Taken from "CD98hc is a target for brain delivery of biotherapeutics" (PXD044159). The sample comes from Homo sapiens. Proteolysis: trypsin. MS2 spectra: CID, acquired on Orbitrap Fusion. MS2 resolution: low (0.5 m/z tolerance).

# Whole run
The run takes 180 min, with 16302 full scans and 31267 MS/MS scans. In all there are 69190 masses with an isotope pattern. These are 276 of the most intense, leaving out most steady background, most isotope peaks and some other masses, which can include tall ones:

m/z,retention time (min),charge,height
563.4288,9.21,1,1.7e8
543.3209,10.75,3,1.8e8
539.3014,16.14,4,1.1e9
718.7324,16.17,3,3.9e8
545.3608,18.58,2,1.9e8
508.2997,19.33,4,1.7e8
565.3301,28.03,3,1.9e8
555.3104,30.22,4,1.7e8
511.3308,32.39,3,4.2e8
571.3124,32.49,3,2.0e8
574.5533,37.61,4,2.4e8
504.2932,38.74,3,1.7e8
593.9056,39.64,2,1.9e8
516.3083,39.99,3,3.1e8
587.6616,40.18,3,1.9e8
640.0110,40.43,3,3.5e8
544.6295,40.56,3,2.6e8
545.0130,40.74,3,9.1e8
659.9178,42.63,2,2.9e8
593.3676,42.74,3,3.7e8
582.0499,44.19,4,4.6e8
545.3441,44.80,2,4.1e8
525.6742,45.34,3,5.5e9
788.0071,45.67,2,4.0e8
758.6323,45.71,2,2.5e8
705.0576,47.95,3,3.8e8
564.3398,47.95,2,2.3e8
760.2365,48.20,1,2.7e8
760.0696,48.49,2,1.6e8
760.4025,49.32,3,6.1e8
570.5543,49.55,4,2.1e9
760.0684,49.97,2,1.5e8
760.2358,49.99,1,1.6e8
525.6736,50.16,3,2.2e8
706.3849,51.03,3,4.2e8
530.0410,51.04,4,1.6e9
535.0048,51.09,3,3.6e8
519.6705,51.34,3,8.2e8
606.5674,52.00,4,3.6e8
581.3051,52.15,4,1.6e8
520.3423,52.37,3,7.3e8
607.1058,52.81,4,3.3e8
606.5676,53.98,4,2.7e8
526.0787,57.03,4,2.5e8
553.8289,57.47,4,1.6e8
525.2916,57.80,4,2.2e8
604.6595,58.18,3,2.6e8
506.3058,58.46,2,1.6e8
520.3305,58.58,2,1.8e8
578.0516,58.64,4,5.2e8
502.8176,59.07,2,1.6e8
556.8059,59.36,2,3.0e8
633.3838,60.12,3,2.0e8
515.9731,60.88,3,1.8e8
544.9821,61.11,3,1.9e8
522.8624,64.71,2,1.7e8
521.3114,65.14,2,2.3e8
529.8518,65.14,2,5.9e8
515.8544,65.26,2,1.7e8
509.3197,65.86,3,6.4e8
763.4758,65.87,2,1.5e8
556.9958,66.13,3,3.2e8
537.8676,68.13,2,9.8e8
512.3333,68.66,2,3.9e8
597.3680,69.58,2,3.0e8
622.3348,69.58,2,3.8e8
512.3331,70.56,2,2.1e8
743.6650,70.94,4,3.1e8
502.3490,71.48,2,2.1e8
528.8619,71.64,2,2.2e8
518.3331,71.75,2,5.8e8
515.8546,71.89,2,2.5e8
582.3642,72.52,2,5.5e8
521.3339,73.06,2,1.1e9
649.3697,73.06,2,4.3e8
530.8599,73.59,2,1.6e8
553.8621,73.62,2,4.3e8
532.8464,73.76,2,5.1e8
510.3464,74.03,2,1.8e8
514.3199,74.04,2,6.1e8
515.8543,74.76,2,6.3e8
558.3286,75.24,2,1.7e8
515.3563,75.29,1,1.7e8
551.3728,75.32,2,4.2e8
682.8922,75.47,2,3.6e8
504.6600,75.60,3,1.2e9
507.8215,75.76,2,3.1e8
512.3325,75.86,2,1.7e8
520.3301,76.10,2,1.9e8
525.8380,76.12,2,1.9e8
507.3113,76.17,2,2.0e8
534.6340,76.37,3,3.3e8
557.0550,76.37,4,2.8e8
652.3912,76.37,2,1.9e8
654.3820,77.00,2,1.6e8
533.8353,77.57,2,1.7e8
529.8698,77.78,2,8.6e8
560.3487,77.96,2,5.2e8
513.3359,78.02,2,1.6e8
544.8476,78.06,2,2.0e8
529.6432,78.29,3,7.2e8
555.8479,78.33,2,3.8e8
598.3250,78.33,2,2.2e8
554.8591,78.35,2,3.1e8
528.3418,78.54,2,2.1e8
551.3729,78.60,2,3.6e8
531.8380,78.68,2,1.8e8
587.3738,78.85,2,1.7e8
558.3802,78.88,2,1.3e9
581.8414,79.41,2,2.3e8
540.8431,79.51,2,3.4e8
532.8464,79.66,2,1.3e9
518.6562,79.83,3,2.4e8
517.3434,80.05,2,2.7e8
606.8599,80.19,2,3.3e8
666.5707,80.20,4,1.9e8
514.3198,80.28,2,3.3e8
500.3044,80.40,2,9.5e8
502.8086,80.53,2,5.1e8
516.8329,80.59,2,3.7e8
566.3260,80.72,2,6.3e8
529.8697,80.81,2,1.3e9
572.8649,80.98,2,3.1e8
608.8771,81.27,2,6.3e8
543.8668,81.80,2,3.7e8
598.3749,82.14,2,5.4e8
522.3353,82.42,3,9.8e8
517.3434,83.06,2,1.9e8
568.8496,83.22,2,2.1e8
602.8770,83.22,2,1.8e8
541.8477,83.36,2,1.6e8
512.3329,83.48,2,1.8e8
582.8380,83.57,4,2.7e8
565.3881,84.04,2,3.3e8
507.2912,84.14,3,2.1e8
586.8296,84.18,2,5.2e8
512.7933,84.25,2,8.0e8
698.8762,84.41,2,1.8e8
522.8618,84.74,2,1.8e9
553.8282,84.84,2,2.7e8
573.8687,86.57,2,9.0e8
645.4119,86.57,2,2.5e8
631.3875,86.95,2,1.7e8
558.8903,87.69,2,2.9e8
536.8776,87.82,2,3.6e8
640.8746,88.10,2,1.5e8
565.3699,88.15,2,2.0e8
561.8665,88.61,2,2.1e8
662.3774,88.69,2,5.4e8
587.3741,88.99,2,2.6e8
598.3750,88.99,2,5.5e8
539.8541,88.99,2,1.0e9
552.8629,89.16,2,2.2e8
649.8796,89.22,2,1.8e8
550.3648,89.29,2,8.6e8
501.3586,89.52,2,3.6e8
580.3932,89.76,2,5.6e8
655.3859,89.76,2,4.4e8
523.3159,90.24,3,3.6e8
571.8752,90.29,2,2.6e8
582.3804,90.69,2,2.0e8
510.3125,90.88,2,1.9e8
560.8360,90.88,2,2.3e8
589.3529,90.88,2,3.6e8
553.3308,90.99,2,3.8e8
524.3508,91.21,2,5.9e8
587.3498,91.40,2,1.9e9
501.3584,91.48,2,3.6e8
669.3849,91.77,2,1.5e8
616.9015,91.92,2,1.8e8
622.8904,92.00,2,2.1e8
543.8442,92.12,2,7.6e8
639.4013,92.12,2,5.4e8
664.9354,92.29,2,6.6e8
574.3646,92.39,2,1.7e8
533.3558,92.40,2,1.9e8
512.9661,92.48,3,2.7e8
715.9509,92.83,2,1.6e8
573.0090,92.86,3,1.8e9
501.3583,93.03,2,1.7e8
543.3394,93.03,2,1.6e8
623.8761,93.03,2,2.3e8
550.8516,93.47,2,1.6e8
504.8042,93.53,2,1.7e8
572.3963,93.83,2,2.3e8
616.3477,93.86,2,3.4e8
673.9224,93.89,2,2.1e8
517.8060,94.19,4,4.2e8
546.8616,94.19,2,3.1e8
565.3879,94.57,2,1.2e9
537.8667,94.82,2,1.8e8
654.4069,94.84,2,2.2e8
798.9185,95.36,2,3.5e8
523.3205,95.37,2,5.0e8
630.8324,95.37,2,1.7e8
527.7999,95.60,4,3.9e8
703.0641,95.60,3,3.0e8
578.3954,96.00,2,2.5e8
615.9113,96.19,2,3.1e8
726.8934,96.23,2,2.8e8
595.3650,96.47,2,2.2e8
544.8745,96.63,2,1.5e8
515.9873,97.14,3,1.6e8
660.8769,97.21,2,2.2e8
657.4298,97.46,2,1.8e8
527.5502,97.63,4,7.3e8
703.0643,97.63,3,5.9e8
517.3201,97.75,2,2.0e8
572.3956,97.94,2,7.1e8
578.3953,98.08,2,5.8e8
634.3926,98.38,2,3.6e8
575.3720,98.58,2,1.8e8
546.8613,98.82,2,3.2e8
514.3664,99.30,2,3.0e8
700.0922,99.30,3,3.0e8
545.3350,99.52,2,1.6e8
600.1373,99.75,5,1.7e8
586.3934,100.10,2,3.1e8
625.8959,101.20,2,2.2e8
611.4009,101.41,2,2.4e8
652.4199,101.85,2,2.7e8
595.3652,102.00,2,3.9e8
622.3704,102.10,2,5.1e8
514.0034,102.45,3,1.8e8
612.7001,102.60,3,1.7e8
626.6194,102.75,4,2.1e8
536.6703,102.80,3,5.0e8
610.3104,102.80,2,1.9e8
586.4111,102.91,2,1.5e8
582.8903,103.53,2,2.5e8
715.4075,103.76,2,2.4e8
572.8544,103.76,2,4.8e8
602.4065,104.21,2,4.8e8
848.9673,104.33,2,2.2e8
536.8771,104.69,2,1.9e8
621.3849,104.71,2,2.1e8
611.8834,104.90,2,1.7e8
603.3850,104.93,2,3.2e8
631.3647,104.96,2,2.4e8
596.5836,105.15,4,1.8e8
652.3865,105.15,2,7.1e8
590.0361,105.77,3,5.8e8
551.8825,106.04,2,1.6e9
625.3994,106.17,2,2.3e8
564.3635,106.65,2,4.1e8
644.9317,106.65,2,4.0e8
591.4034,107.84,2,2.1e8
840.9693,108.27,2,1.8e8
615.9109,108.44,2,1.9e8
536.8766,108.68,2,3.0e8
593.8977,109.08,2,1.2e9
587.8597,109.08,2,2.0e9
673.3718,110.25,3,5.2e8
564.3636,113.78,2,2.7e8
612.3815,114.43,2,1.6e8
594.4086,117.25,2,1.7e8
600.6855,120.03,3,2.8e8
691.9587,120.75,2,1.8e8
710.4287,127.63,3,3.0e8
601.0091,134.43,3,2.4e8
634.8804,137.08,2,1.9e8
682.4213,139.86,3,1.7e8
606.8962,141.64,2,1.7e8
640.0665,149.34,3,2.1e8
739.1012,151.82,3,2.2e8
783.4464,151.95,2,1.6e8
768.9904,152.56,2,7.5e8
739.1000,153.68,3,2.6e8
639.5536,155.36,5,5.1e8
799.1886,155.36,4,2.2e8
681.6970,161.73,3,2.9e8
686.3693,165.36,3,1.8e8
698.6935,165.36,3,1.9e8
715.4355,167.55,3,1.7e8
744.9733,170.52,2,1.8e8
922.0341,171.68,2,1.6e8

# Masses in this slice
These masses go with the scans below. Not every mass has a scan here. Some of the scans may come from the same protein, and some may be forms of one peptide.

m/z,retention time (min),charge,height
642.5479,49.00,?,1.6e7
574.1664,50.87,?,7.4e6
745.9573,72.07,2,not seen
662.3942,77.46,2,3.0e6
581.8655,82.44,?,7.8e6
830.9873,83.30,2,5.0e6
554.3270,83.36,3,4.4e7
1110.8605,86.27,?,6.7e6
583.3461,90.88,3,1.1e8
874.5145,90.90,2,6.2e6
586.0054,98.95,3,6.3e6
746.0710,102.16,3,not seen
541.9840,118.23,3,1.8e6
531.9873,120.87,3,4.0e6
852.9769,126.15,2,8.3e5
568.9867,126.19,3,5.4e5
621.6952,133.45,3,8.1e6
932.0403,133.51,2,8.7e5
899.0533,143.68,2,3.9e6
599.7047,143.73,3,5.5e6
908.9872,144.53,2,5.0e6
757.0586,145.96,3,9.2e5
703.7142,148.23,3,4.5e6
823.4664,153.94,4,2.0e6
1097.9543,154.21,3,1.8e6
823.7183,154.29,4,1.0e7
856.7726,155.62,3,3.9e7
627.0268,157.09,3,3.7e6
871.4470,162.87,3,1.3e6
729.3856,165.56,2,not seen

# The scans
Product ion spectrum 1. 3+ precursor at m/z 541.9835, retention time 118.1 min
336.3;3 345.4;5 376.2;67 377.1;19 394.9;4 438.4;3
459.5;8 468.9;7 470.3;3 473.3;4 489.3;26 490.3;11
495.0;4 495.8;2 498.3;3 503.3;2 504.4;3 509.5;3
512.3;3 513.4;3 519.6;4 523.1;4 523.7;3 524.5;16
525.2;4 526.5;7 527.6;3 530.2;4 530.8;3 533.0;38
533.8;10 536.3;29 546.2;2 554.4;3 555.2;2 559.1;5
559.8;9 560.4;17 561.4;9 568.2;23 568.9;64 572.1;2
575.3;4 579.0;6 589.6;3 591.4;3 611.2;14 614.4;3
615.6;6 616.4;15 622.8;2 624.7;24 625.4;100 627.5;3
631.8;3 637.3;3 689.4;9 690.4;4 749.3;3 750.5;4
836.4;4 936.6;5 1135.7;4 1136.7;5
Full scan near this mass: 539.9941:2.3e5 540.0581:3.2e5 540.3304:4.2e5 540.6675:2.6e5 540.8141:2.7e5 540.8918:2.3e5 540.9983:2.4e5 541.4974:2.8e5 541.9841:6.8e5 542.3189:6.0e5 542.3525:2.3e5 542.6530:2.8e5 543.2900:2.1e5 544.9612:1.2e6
Matches:
1. AHQLWLSVEALK(+229.16) | 99%
Marked peaks:
376.2  y_1
377.1  y_1 13C
438.4  y_6++
489.3  y_2
490.3  y_2 13C
495.0  y_7++
533.0  b_9++
536.3  prec-H2O+++
559.8  b_10-NH3++ or b_10-H2O++
560.4  y_3
568.2  b_10++
624.7  b_11++
689.4  y_4
690.4  y_4 13C
749.3  b_6
836.4  b_7

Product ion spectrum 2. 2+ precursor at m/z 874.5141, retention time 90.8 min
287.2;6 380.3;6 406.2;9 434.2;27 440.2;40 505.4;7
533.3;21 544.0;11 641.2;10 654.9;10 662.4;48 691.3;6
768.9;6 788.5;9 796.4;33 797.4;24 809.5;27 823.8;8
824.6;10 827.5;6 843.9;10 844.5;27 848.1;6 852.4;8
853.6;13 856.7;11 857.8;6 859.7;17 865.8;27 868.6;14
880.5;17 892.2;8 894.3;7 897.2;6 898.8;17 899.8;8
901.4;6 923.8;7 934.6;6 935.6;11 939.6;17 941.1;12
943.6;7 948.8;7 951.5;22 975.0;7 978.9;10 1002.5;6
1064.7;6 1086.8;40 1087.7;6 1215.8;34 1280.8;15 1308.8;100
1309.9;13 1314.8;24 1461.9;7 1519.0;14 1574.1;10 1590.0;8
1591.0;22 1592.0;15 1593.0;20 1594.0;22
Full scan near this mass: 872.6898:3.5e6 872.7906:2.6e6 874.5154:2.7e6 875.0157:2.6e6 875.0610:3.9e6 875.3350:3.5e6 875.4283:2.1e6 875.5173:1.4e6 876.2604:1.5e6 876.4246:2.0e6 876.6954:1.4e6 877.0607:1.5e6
Matches:
1. (+229.16)-GFVEFAAK(+229.16)PPAR | 99%
Marked peaks:
287.2  b_1
406.2  a_2
434.2  b_2
440.2  y_4
505.4  a_3
533.3  b_3
544.0  y_8++
654.9  b_8++
662.4  b_4
809.5  b_5
865.8  prec-H2O++
868.6  y_6
880.5  b_6
934.6  b_7-NH3
939.6  y_7
951.5  b_7
1086.8  y_8
1087.7  y_8 13C
1215.8  y_9
1280.8  a_8
1308.8  b_8
1309.9  b_8 13C
1314.8  y_10
1461.9  y_11
1574.1  b_11

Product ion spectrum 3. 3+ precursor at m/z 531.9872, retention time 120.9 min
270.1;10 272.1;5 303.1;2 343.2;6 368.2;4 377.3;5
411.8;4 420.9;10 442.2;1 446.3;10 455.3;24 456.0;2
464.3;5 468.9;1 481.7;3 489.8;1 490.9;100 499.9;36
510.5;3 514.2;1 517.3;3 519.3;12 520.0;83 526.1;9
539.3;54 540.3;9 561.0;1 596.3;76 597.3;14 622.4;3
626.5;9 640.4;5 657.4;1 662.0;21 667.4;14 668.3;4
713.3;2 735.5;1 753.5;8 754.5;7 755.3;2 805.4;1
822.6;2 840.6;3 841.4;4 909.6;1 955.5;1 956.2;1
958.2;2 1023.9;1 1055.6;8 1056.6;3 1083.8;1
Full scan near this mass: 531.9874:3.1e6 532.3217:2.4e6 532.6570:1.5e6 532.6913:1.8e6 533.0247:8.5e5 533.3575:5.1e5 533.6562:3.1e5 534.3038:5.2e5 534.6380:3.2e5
Matches:
1. (+229.16)-LPVTLSSAGPVAPR | 99%
Marked peaks:
270.1  y_5++ or b_3++
272.1  y_2
420.9  b_6++ or y_9++
455.3  b_7-H2O++
464.3  b_7++
490.9  b_8-H2O++
499.9  b_8++
519.3  b_9-H2O++ or y_11-H2O++
526.1  prec-H2O+++
539.3  y_5 or b_3
596.3  y_6
597.3  y_6 13C
622.4  b_4-H2O
626.5  y_13++ or b_11++
640.4  b_4
662.0  b_12++
667.4  y_7
668.3  y_7 13C
753.5  b_5
840.6  b_6
841.4  y_9

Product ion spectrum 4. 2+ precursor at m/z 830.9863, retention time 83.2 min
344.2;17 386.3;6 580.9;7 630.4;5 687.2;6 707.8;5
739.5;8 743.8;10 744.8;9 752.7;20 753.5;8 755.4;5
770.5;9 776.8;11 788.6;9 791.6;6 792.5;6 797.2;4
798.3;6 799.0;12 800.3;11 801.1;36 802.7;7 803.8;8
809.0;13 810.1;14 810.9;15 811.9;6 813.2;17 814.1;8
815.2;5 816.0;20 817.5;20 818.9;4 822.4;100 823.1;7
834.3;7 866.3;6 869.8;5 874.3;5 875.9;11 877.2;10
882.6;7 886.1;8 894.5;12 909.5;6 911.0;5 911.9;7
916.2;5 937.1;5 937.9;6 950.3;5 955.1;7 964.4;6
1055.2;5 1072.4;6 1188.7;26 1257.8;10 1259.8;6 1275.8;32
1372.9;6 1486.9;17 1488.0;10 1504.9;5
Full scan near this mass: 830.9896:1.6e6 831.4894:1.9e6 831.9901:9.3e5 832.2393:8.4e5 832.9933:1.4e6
Matches:
1. (+229.16)-RSPLTYGVGVLNR | 98%
Marked peaks:
386.3  b_1
822.4  prec-H2O++
1188.7  y_11
1257.8  y_12-H2O
1259.8  b_10
1275.8  y_12
1372.9  b_11
1486.9  b_12
1488.0  b_12 13C

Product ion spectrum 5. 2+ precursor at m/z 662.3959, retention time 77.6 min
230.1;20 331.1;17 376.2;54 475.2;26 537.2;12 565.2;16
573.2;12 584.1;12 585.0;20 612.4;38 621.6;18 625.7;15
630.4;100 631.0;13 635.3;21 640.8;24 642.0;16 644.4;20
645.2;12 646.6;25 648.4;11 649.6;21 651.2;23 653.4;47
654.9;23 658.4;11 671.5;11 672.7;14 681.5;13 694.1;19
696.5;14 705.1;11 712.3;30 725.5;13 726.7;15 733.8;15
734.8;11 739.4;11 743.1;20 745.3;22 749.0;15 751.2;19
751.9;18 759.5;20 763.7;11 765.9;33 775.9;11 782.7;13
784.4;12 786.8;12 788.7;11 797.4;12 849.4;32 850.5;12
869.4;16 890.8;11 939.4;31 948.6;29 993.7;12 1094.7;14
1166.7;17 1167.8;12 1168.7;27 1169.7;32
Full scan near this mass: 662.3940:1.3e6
Matches:
1. (+229.16)-TSFFHVK(+229.16) | 98%
Marked peaks:
331.1  b_1
376.2  y_1
475.2  y_2
537.2  a_3
565.2  b_3
612.4  y_3
653.4  prec-H2O++
712.3  b_4
759.5  y_4
849.4  b_5
850.5  b_5 13C
948.6  b_6
993.7  y_6

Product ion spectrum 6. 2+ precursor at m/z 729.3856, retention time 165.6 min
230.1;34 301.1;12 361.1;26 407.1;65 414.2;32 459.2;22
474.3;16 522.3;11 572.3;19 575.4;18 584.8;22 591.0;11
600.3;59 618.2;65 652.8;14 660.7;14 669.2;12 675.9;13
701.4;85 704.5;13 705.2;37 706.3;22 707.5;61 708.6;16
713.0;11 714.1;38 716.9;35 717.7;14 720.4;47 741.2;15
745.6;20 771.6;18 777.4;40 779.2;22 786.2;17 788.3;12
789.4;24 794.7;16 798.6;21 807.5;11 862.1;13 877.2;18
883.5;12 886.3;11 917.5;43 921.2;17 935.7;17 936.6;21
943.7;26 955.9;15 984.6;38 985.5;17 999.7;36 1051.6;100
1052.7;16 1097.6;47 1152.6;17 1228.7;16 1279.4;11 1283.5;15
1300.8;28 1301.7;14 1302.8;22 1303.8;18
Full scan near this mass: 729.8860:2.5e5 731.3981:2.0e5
Matches:
1. (+229.16)-MITTLFDTMR | 99%
Marked peaks:
361.1  b_1
407.1  y_3
474.3  b_2
522.3  y_4
575.4  b_3
669.2  y_5
720.4  prec-H2O++
771.6  b_5-H2O
789.4  b_5
883.5  y_7
936.6  b_6
984.6  y_8
985.5  y_8 13C
1051.6  b_7
1052.7  b_7 13C
1097.6  y_9
1152.6  b_8
1283.5  b_9

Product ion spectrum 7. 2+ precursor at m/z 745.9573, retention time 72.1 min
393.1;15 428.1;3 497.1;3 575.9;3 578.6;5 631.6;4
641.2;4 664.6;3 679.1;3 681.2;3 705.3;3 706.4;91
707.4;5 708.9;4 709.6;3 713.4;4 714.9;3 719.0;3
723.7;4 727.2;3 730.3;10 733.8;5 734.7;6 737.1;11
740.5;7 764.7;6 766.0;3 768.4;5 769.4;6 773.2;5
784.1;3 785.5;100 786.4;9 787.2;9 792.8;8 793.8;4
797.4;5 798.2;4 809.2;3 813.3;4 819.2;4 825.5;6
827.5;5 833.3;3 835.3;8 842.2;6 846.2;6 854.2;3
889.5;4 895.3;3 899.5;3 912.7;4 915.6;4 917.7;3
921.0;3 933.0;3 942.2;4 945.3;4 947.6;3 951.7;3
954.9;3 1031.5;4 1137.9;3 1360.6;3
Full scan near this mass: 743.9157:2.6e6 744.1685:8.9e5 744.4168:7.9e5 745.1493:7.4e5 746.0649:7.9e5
Matches:
1. (+229.16)-FITDPGVRK(+229.16) | 55%
2. something else | 45%
Marked peaks:
393.1  y_5++
631.6  y_3
706.4  b_4
707.4  b_4 13C
737.1  prec-H2O++
785.5  y_5
786.4  y_5 13C

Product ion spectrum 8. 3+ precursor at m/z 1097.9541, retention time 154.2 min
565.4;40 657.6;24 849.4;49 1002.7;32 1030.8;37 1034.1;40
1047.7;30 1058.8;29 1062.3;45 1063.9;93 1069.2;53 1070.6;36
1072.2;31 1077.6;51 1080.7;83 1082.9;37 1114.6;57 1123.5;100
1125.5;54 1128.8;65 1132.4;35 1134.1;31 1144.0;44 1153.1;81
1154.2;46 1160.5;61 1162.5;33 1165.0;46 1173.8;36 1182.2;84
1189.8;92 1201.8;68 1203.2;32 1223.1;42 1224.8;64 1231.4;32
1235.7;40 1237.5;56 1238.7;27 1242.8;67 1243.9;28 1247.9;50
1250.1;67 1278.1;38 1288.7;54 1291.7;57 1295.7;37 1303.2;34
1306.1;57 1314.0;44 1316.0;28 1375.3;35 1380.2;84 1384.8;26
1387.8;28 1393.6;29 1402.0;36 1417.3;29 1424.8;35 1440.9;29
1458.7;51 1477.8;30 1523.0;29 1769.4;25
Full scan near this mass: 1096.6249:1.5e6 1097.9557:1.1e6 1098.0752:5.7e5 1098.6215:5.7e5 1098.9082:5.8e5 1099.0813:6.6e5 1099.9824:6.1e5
Matches:
1. (+229.16)-QTASVTLQAIAAQNAAVQ(+0.98)AVNAHSNILK(+229.16) | 40%
2. (+229.16)-QTASVTLQAIAAQNAAVQAVNAHSNILK(+229.16) picked at isotope +1 | 15%
3. (+229.16)-QTASVTLQAIAAQNAAVQAVNAHSN(+0.98)ILK(+229.16) | 5%
4. (+229.16)-QTASVTLQAIAAQNAAVQAVN(+0.98)AHSNILK(+229.16) | 5%
5. something else | 35%
Marked peaks (first sequence):
657.6  b_11++
849.4  b_15++
1058.8  b_8
1224.8  y_9
1242.8  b_10
1243.9  b_10 13C
1288.7  b_24++ or y_23++
1295.7  y_10
1314.0  b_11
1384.8  b_12
1393.6  b_26-H2O++
1417.3  y_26++
1424.8  y_11
1458.7  b_27++

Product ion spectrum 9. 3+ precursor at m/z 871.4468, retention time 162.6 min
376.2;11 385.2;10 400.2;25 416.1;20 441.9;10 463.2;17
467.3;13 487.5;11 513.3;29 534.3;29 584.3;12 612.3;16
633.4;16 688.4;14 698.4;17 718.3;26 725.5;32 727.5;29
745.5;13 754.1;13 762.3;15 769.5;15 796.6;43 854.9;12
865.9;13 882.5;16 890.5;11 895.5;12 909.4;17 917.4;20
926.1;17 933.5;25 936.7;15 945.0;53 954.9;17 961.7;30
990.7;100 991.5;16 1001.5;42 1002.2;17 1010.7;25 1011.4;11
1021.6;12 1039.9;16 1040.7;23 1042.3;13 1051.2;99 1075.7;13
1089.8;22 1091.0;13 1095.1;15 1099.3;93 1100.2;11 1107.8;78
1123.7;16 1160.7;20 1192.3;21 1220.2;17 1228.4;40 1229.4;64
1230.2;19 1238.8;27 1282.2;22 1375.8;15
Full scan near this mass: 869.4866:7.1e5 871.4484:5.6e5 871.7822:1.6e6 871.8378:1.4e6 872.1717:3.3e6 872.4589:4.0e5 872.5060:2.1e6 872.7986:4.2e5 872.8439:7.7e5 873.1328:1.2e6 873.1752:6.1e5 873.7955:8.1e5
Matches:
1. (+229.16)-ADSWQRPFSTWMQEVASK(+229.16) | 99%
Marked peaks:
376.2  y_1
416.1  b_2
463.2  y_2
487.5  b_6++
534.3  y_3
633.4  y_4
745.5  y_5-NH3
762.3  y_5
796.6  b_11++
890.5  y_6
926.1  b_13++
990.7  b_14++
1021.6  y_7
1039.9  b_15++
1075.7  b_16++
1099.3  y_16++

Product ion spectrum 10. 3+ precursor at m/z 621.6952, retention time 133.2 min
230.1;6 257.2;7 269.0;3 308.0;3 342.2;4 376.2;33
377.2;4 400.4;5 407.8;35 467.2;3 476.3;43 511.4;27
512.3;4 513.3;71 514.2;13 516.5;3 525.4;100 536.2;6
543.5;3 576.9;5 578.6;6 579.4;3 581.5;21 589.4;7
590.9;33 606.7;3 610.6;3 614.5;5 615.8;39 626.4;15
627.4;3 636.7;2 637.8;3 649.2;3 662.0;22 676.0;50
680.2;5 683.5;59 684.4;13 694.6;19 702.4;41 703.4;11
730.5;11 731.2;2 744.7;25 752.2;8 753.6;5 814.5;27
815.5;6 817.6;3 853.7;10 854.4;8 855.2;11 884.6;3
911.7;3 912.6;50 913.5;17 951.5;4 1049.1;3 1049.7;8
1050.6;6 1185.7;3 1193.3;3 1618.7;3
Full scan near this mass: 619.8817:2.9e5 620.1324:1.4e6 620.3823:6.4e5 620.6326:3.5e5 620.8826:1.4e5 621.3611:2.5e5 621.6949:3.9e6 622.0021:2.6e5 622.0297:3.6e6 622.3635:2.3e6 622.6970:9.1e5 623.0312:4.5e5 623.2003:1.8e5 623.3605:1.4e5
Matches:
1. (+229.16)-MDLLPLHMGLHK(+229.16) | 99%
Marked peaks:
257.2  y_2++
342.2  y_4++
376.2  y_1
377.2  y_1 13C
407.8  y_5++
476.3  y_6++ or b_2
513.3  y_2
514.2  y_2 13C
516.5  b_7-H2O++
525.4  b_7++
581.5  y_8++
589.4  b_3
590.9  b_8++
615.8  prec-H2O+++
626.4  y_3
627.4  y_3 13C
637.8  y_9++
676.0  b_10++
683.5  y_4
694.6  y_10++
702.4  b_4
703.4  b_4 13C
744.7  b_11++
814.5  y_5
815.5  y_5 13C
912.6  b_6
913.5  b_6 13C
951.5  y_6
1049.7  b_7
1050.6  b_7 13C

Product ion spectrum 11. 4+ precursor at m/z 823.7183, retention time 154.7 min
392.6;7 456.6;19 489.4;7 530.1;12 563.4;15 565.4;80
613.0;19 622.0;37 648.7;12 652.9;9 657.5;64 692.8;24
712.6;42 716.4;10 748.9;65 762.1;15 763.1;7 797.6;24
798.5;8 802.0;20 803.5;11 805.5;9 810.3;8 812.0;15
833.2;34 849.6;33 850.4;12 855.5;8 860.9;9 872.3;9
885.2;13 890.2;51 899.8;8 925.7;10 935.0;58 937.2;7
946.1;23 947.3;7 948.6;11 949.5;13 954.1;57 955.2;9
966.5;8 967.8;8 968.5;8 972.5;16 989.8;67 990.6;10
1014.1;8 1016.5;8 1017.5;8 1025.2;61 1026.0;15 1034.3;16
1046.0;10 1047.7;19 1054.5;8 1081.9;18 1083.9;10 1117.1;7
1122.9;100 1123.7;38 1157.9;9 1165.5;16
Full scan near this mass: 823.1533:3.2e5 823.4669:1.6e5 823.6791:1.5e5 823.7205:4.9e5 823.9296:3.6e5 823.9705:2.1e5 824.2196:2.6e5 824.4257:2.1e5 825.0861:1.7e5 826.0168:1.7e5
Matches:
1. (+229.16)-QTASVTLQAIAAQNAAVQAVNAHSNILK(+229.16) picked at isotope +1 | 80%
2. something else | 20%
Marked peaks:
489.4  y_2
563.4  y_8++
712.6  y_11++
716.4  y_4 or b_5
762.1  y_12++
797.6  y_13++
803.5  y_5
833.2  y_14++
849.6  b_15++
885.2  b_16++
890.2  y_15++
925.7  b_17-H2O++
954.1  y_16++
989.8  y_17++
1025.2  y_18++
1034.3  b_19++
1081.9  y_19++
1083.9  b_20++
1117.1  y_20++

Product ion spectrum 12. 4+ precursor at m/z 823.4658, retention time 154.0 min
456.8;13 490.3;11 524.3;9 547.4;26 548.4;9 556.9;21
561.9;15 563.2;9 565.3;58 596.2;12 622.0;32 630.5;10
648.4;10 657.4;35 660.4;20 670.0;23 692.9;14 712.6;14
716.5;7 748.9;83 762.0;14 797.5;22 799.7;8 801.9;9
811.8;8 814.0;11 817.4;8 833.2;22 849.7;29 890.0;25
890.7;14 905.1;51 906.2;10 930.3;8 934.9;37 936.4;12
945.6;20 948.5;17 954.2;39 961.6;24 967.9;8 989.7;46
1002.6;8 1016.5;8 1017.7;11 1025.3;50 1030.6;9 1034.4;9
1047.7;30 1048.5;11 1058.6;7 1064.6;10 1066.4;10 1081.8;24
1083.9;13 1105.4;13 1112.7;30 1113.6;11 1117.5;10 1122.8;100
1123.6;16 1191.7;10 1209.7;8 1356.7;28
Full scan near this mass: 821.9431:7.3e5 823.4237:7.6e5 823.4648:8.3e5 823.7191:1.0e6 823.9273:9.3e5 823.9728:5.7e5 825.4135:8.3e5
Matches:
1. (+229.16)-QTASVTLQAIAAQNAAVQAVNAHSNILK(+229.16) | 99%
Marked peaks:
565.3  b_9++
622.0  b_10++
657.4  b_11++
712.6  y_11++
762.0  y_12++
797.5  y_13++
799.7  b_6-H2O
814.0  b_14++
817.4  b_6
833.2  y_14++
849.7  b_15++
890.0  y_15++
934.9  b_17++
954.2  y_16++
989.7  y_17++
1025.3  y_18++
1034.4  b_19++
1058.6  b_8
1081.8  y_19++
1083.9  b_20++
1112.7  b_9-NH3
1113.6  b_9-NH3 13C
1117.5  y_20++

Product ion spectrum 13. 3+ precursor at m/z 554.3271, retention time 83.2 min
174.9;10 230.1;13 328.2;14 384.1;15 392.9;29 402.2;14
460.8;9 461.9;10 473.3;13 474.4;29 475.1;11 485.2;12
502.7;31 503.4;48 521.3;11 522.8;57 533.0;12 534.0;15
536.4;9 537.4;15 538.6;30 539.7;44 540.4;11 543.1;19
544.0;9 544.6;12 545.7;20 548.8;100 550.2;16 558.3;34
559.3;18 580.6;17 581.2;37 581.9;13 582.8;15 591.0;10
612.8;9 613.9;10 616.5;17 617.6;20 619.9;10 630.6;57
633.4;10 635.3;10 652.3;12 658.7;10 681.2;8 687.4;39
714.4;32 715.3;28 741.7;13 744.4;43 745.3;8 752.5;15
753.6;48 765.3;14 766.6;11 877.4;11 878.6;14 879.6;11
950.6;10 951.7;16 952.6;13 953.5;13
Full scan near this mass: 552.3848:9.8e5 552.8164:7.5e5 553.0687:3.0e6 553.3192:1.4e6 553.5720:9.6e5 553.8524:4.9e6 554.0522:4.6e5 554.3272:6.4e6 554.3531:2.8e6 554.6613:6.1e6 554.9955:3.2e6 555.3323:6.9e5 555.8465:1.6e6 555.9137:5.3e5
Matches:
1. (+229.16)-RSPLTYGVGVLNR | 99%
Marked peaks:
174.9  y_1
392.9  b_5++
402.2  y_3
473.3  b_2
474.4  b_6++
502.7  b_7++
558.3  y_5
581.2  b_9++
630.6  b_10++
687.4  b_11++
714.4  y_7
744.4  b_12++
877.4  y_8

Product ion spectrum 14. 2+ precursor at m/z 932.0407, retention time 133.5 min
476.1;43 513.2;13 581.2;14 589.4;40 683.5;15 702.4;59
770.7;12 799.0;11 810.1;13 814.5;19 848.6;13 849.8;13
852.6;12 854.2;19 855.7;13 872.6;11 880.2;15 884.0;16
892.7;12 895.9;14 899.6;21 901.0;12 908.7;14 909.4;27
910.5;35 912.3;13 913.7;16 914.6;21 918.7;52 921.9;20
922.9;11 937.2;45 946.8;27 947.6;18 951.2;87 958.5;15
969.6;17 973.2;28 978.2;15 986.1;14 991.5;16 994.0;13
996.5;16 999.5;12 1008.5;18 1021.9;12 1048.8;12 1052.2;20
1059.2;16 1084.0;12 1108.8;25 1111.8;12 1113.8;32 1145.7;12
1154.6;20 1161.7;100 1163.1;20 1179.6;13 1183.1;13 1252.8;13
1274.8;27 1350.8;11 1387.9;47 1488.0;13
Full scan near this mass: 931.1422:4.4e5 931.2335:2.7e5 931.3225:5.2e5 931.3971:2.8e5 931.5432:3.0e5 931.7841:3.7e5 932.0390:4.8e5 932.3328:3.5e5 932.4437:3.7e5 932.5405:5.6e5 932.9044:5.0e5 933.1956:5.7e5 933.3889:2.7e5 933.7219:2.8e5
The same neutral mass as scan 10, in a different charge state and at about the same time. Shared peaks include scan 10's b_3, b_4, y_2, y_4 and y_5.
Matches:
1. (+229.16)-MDLLPLHMGLHK(+229.16) | 99%
Marked peaks:
476.1  b_2 or y_6++
513.2  y_2
589.4  b_3
683.5  y_4
702.4  b_4
814.5  y_5
1161.7  y_8
1274.8  y_9
1350.8  b_10
1387.9  y_10

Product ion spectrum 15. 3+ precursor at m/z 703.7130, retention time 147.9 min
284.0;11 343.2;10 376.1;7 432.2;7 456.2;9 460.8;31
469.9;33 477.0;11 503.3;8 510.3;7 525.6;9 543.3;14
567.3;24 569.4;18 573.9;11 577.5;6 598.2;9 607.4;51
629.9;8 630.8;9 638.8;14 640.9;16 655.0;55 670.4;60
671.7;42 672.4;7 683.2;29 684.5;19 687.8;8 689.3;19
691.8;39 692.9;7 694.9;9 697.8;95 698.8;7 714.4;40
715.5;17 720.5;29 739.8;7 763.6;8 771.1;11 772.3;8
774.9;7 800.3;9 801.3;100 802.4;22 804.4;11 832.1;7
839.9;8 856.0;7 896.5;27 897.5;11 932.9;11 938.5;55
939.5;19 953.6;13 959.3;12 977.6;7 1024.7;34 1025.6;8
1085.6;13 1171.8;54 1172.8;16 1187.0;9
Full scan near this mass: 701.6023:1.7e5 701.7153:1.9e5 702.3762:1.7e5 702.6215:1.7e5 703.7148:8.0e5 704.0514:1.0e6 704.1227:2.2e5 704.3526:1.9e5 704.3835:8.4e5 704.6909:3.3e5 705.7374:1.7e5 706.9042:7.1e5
Matches:
1. (+229.16)-LLLTPEGAFHSFGYTAR | 99%
Marked peaks:
343.2  b_1
456.2  b_2
469.9  y_8++
510.3  y_4
543.3  y_9++
567.3  y_5
569.4  b_3
577.5  b_9-H2O++
607.4  y_11++
655.0  b_10++
670.4  b_4
671.7  y_12++
697.8  prec-H2O+++
714.4  y_6
715.5  y_6 13C
720.5  y_13++
771.1  y_14++
772.3  b_12++
801.3  y_7
802.4  y_7 13C
896.5  b_6
897.5  b_6 13C
932.9  b_15++
938.5  y_8
939.5  y_8 13C
953.6  b_7
959.3  b_16-H2O++
1024.7  b_8
1025.6  b_8 13C
1085.6  y_9
1171.8  b_9
1172.8  b_9 13C

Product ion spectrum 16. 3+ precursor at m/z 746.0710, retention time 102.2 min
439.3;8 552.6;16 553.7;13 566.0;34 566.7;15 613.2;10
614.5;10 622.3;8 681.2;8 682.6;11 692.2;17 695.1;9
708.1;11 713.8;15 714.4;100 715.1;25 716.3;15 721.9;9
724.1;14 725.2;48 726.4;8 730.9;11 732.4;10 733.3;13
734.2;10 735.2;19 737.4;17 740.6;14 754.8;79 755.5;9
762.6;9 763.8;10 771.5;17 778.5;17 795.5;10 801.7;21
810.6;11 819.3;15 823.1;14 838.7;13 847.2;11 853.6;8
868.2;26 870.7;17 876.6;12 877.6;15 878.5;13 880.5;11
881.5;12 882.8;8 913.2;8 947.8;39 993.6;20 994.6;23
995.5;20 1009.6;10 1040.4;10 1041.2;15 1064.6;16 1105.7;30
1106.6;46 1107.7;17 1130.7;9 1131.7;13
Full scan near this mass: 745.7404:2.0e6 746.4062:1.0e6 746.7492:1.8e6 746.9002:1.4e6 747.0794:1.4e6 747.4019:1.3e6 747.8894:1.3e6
Matches: unknown

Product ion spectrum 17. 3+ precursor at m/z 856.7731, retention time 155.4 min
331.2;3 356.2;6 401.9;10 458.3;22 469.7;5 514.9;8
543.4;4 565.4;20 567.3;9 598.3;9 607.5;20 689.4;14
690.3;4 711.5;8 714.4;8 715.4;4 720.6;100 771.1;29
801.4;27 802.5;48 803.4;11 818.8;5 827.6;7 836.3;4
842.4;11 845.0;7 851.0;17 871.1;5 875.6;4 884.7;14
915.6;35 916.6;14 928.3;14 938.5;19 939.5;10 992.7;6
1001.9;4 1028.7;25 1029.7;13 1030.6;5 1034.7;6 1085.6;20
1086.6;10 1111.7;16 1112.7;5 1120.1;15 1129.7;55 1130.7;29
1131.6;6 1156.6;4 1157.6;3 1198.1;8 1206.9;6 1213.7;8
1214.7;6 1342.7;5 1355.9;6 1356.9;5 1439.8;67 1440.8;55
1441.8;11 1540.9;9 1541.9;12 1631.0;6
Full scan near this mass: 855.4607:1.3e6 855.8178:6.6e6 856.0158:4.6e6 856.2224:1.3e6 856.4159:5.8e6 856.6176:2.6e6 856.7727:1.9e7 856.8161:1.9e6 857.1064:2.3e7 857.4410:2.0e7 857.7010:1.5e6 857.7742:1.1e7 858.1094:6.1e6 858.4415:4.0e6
Relative to scan 15, the neutral mass is about 459.18 Da heavier. Recurring here: scan 15's y_7, y_8, y_8++, y_9, y_9++, y_11++, y_13++ and y_14++. Moved by the same mass: that scan's b_1 to 802.5 (b_5 here), b_2 to 915.6 (b_6 here), b_3 to 1028.7 (b_7 here), b_4 to 1129.7 (b_8 here), b_6 to 1355.9 (b_10 here).
Matches:
1. (+229.16)-TPTC(+57.02)LLLTPEGAFHSFGYTAR | 99%
Marked peaks:
331.2  b_1
458.3  b_6++
469.7  y_8++
543.4  y_9++
565.4  b_8++
567.3  y_5
598.3  y_11-H2O++
607.5  y_11++
689.4  b_4
690.3  b_4 13C
711.5  y_13-H2O++
714.4  y_6
715.4  y_6 13C
720.6  y_13++
771.1  y_14++
801.4  y_7
802.5  b_5
803.4  b_5 13C
827.6  y_15++
851.0  prec-H2O+++
884.7  b_14++
915.6  b_6
916.6  b_6 13C
928.3  b_15++
938.5  y_8
939.5  y_8 13C
992.7  b_16-H2O++
1028.7  b_7
1029.7  b_7 13C
1085.6  y_9
1086.6  y_9 13C
1111.7  b_8-H2O or b_18++
1129.7  b_8
1130.7  b_8 13C
1156.6  y_10
1213.7  y_11
1214.7  y_11 13C
1342.7  y_12
1355.9  b_10
1356.9  b_10 13C
1439.8  y_13
1440.8  y_13 13C
1540.9  y_14
1631.0  b_13

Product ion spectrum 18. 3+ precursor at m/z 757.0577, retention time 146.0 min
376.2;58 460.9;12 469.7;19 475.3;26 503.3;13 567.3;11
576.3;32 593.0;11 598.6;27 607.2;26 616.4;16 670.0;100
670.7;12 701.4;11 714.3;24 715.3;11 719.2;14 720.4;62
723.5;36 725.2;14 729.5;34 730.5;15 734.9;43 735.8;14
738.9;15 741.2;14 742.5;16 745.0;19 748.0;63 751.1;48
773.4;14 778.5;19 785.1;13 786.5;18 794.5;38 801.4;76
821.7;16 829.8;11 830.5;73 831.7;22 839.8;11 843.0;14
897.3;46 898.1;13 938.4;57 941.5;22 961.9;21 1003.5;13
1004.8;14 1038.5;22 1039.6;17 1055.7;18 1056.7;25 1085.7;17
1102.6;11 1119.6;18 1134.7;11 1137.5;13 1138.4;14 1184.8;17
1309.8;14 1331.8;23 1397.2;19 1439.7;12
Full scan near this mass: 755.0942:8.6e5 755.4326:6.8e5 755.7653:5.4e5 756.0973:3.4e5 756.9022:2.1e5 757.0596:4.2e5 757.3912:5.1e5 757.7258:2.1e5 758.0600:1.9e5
Against scan 15, the neutral mass is about 160.03 Da heavier. Shared peaks include that scan's y_5, y_6, y_7, y_8 and y_13++. Moved by the same mass: that scan's b_1 to 503.3 (b_2 here), b_2 to 616.4 (b_3 here), b_3 to 729.5 (b_4 here), b_4 to 830.5 (b_5 here), b_6 to 1056.7 (b_7 here).
Matches:
1. (+229.16)-C(+57.02)LLLTPEGAFHSFGYTAR | 99%
Marked peaks:
475.3  a_2
503.3  b_2
567.3  y_5
593.0  b_9++
616.4  b_3
714.3  y_6
715.3  y_6 13C
720.4  y_13++
729.5  b_4
730.5  b_4 13C
734.9  b_11++
751.1  prec-H2O+++
778.5  b_12++
801.4  y_7
830.5  b_5
831.7  b_5 13C
843.0  b_13-H2O++
938.4  y_8
961.9  b_15++
1003.5  b_16-H2O++
1056.7  b_7
1085.7  a_8 or y_9
1184.8  b_9
1331.8  b_10
1439.7  y_13

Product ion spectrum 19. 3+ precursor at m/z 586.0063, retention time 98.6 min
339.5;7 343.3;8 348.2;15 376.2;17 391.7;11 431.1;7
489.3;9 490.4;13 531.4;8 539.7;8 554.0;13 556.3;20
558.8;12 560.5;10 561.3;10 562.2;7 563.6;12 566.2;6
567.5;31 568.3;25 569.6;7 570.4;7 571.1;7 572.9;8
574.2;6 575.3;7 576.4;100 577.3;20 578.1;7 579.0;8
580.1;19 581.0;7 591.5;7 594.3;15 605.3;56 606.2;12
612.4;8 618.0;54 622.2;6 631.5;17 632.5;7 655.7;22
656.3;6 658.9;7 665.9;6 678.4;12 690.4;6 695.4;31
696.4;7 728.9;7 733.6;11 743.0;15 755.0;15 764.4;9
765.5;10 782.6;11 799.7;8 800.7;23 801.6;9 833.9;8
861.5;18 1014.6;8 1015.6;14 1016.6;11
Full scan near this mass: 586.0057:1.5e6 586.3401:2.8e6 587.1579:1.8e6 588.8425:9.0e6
Matches:
1. (+229.16)-LFDQQLSPGLRPR | 99%
Marked peaks:
343.3  b_1
348.2  y_6++
391.7  y_7++
490.4  b_2
531.4  b_7++
567.5  y_10-H2O++
576.4  y_10++
605.3  b_3
606.2  b_3 13C
695.4  y_6
696.4  y_6 13C
733.6  b_4
743.0  b_11++
782.6  y_7 or b_12-H2O++
861.5  b_5

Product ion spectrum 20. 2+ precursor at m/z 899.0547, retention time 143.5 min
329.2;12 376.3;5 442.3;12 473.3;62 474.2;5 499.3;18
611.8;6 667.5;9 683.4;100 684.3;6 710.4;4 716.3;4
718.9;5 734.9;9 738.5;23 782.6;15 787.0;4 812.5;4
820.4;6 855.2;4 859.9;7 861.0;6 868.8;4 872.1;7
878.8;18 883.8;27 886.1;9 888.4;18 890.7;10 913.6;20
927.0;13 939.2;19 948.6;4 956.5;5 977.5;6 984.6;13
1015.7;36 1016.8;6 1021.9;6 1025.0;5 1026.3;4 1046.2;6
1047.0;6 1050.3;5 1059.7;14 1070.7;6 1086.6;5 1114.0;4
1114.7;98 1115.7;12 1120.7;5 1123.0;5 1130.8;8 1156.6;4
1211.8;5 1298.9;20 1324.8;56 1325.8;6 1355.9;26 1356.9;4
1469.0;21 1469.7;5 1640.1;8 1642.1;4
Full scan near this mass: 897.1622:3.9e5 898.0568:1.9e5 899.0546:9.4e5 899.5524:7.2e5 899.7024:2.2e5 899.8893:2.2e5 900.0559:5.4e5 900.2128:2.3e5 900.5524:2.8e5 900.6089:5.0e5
Matches:
1. (+229.16)-VLGPAAYNVPLPK(+229.16) | 99%
Marked peaks:
329.2  b_1
376.3  y_1
442.3  b_2
473.3  y_2
474.2  y_2 13C
499.3  b_3
667.5  b_5
683.4  y_4
684.3  y_4 13C
734.9  y_12++
738.5  b_6
782.6  y_5
1015.7  b_8
1016.8  b_8 13C
1059.7  y_7
1086.6  a_9
1114.7  b_9
1115.7  b_9 13C
1130.8  y_8
1211.8  b_10
1298.9  y_10
1324.8  b_11
1325.8  b_11 13C
1355.9  y_11
1356.9  y_11 13C
1469.0  y_12

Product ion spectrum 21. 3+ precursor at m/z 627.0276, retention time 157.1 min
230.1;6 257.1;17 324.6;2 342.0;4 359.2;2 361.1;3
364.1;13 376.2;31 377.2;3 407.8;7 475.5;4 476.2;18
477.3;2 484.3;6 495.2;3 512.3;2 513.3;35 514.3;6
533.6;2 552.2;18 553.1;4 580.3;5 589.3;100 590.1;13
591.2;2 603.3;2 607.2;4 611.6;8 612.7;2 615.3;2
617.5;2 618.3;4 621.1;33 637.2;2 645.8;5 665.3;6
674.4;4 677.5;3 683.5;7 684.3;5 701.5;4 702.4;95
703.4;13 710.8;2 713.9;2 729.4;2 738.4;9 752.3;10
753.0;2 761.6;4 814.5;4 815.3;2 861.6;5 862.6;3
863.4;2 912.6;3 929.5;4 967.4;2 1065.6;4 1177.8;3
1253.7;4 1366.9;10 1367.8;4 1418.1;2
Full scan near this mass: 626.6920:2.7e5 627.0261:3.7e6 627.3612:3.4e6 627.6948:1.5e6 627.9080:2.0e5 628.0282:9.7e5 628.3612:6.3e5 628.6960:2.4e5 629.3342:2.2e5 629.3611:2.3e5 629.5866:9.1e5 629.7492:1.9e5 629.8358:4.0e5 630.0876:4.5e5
Relative to scan 14, the neutral mass is about 15.99 Da heavier. The peaks in common include scan 14's y_2, y_4 and y_5. Moved by the same mass: scan 14's b_10 to 1366.9, y_8 to 1177.8.
Matches:
1. (+229.16)-MDLLPLH(+15.99)MGLHK(+229.16) | 80%
2. (+229.16)-MDLLPLHM(+15.99)GLHK(+229.16) | 20%
The doubt is over which residue is modified.
Marked peaks (first sequence):
257.1  y_2++
376.2  y_1
377.2  y_1 13C
407.8  y_5++
476.2  b_2
477.3  b_2 13C
484.3  y_6++
513.3  y_2
514.3  y_2 13C
589.3  b_3 or y_8++
618.3  b_9-H2O++
621.1  prec-H2O+++
645.8  y_9++
674.4  a_4
683.5  y_4
702.4  b_4 or y_10++
752.3  b_11++
814.5  y_5
912.6  b_6
967.4  y_6
1065.6  b_7
1177.8  y_8
1253.7  b_9
1366.9  b_10
1367.8  b_10 13C

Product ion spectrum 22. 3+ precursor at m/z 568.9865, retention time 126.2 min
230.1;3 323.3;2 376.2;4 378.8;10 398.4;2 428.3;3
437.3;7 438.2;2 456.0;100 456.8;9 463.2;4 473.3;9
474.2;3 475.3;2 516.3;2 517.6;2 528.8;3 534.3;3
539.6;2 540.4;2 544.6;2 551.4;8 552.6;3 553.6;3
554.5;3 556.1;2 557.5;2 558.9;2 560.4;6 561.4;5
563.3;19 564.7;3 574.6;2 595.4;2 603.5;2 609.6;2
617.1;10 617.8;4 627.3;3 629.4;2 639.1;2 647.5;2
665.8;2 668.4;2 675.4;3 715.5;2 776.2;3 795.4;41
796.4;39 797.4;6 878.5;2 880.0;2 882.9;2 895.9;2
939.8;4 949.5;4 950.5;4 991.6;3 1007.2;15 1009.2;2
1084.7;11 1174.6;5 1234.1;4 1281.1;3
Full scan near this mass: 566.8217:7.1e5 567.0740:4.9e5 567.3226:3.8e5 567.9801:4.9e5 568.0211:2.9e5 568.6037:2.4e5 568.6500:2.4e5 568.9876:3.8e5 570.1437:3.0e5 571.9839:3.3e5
Matches:
1. (+229.16)-SFYPAPGPWPK(+229.16) | 90%
Marked peaks:
376.2  y_1
378.8  y_4++
456.0  y_6++
473.3  y_2
474.2  y_2 13C
563.3  prec-H2O+++
617.1  b_9++
627.3  b_3
795.4  b_5
949.5  b_7

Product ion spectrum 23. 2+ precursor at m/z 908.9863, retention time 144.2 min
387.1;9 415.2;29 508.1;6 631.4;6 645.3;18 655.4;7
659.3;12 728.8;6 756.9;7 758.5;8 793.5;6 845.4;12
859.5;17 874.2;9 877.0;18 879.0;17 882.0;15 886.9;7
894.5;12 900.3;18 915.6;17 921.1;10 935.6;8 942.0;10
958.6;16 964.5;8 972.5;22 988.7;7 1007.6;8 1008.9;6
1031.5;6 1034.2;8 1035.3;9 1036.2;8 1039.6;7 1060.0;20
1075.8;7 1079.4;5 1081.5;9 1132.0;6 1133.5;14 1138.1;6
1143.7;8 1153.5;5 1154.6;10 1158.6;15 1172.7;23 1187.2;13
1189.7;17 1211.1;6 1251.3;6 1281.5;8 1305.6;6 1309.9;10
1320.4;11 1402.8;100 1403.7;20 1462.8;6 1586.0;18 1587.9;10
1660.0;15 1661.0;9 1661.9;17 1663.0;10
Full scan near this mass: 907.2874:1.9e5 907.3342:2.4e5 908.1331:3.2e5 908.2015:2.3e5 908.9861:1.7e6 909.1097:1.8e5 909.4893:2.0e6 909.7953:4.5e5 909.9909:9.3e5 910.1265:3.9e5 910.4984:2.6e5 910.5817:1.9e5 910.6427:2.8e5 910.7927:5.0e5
Matches:
1. (+229.16)-GQPFWLTLHFEGR | 99%
Marked peaks:
387.1  a_2
415.2  b_2
508.1  y_4
631.4  a_4
645.3  y_5
655.4  b_9++
659.3  b_4
756.9  y_12-H2O++
758.5  y_6
793.5  b_11++
845.4  b_5
859.5  y_7
900.3  prec-H2O++
958.6  b_6
972.5  y_8
1031.5  a_7
1154.6  b_8-H2O
1158.6  y_9
1172.7  b_8
1305.6  y_10
1309.9  b_9
1402.8  y_11
1403.7  y_11 13C
1586.0  b_11

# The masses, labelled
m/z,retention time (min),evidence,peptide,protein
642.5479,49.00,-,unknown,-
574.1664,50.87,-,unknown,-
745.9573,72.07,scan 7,(+229.16)-FITDPGVRK(+229.16) (uncertain),"HSPA12B, if the peptide is right"
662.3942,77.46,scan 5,(+229.16)-TSFFHVK(+229.16),AP2M1
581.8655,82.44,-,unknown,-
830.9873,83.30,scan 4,(+229.16)-RSPLTYGVGVLNR,HSPA12B (or a close relative)
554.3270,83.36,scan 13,(+229.16)-RSPLTYGVGVLNR,HSPA12B (or a close relative)
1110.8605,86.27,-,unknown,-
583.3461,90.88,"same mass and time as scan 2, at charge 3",(+229.16)-GFVEFAAK(+229.16)PPAR,PSPC1
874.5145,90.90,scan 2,(+229.16)-GFVEFAAK(+229.16)PPAR,PSPC1
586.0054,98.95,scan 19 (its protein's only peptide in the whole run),(+229.16)-LFDQQLSPGLRPR,INPP5D (rests on one peptide)
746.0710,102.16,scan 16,unknown,-
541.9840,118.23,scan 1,AHQLWLSVEALK(+229.16),IMMT
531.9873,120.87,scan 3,(+229.16)-LPVTLSSAGPVAPR,PALD1
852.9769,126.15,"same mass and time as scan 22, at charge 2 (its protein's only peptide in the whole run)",(+229.16)-SFYPAPGPWPK(+229.16),MTCL3 (rests on one peptide)
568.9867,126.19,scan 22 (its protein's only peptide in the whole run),(+229.16)-SFYPAPGPWPK(+229.16),MTCL3 (rests on one peptide)
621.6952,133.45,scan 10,(+229.16)-MDLLPLHMGLHK(+229.16),TGM2
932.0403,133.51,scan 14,(+229.16)-MDLLPLHMGLHK(+229.16),TGM2
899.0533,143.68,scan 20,(+229.16)-VLGPAAYNVPLPK(+229.16),IMMT
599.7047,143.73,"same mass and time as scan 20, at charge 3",(+229.16)-VLGPAAYNVPLPK(+229.16),IMMT
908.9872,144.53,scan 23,(+229.16)-GQPFWLTLHFEGR,TGM2
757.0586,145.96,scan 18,(+229.16)-C(+57.02)LLLTPEGAFHSFGYTAR,HSPA12B
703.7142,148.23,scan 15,(+229.16)-LLLTPEGAFHSFGYTAR,HSPA12B
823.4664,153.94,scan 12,(+229.16)-QTASVTLQAIAAQNAAVQAVNAHSNILK(+229.16),IMMT
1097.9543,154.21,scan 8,(+229.16)-QTASVTLQAIAAQNAAVQ(+0.98)AVNAHSNILK(+229.16) (only a guess),"IMMT, if the peptide is right"
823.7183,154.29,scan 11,(+229.16)-QTASVTLQAIAAQNAAVQAVNAHSNILK(+229.16) picked at isotope +1 (uncertain),"IMMT, if the peptide is right"
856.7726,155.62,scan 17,(+229.16)-TPTC(+57.02)LLLTPEGAFHSFGYTAR,HSPA12B
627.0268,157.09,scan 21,(+229.16)-MDLLPLH(+15.99)MGLHK(+229.16) (site uncertain),TGM2
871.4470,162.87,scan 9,(+229.16)-ADSWQRPFSTWMQEVASK(+229.16),PALD1
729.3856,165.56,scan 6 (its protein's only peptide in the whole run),(+229.16)-MITTLFDTMR,GRID2 (rests on one peptide)

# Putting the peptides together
- Scans 1, 12 and 20: 3 peptides of MICOS complex subunit MIC60 (IMMT, Q16891). These scans cover residues 89-101, 230-257 and 566-577 of its 758 residues. Scans 8 and 11 may belong here too.
- Scans 3 and 9: 2 peptides of Paladin (PALD1, Q9ULE6). These scans cover residues 463-476 and 793-810 of its 856 residues.
- Scans 4, 13, 15, 17 and 18: 4 peptides of Heat shock 70 kDa protein 12B (HSPA12B, Q96MM6). These scans cover residues 103-123 and 538-550 of its 686 residues. 1 of the peptides could also come from a close relative. Scan 7 may belong here too.
- Scans 10, 14, 21 and 23: 2 peptides of Protein-glutamine gamma-glutamyltransferase 2 (TGM2, P21980). These scans cover residues 36-48 and 652-663 of its 687 residues.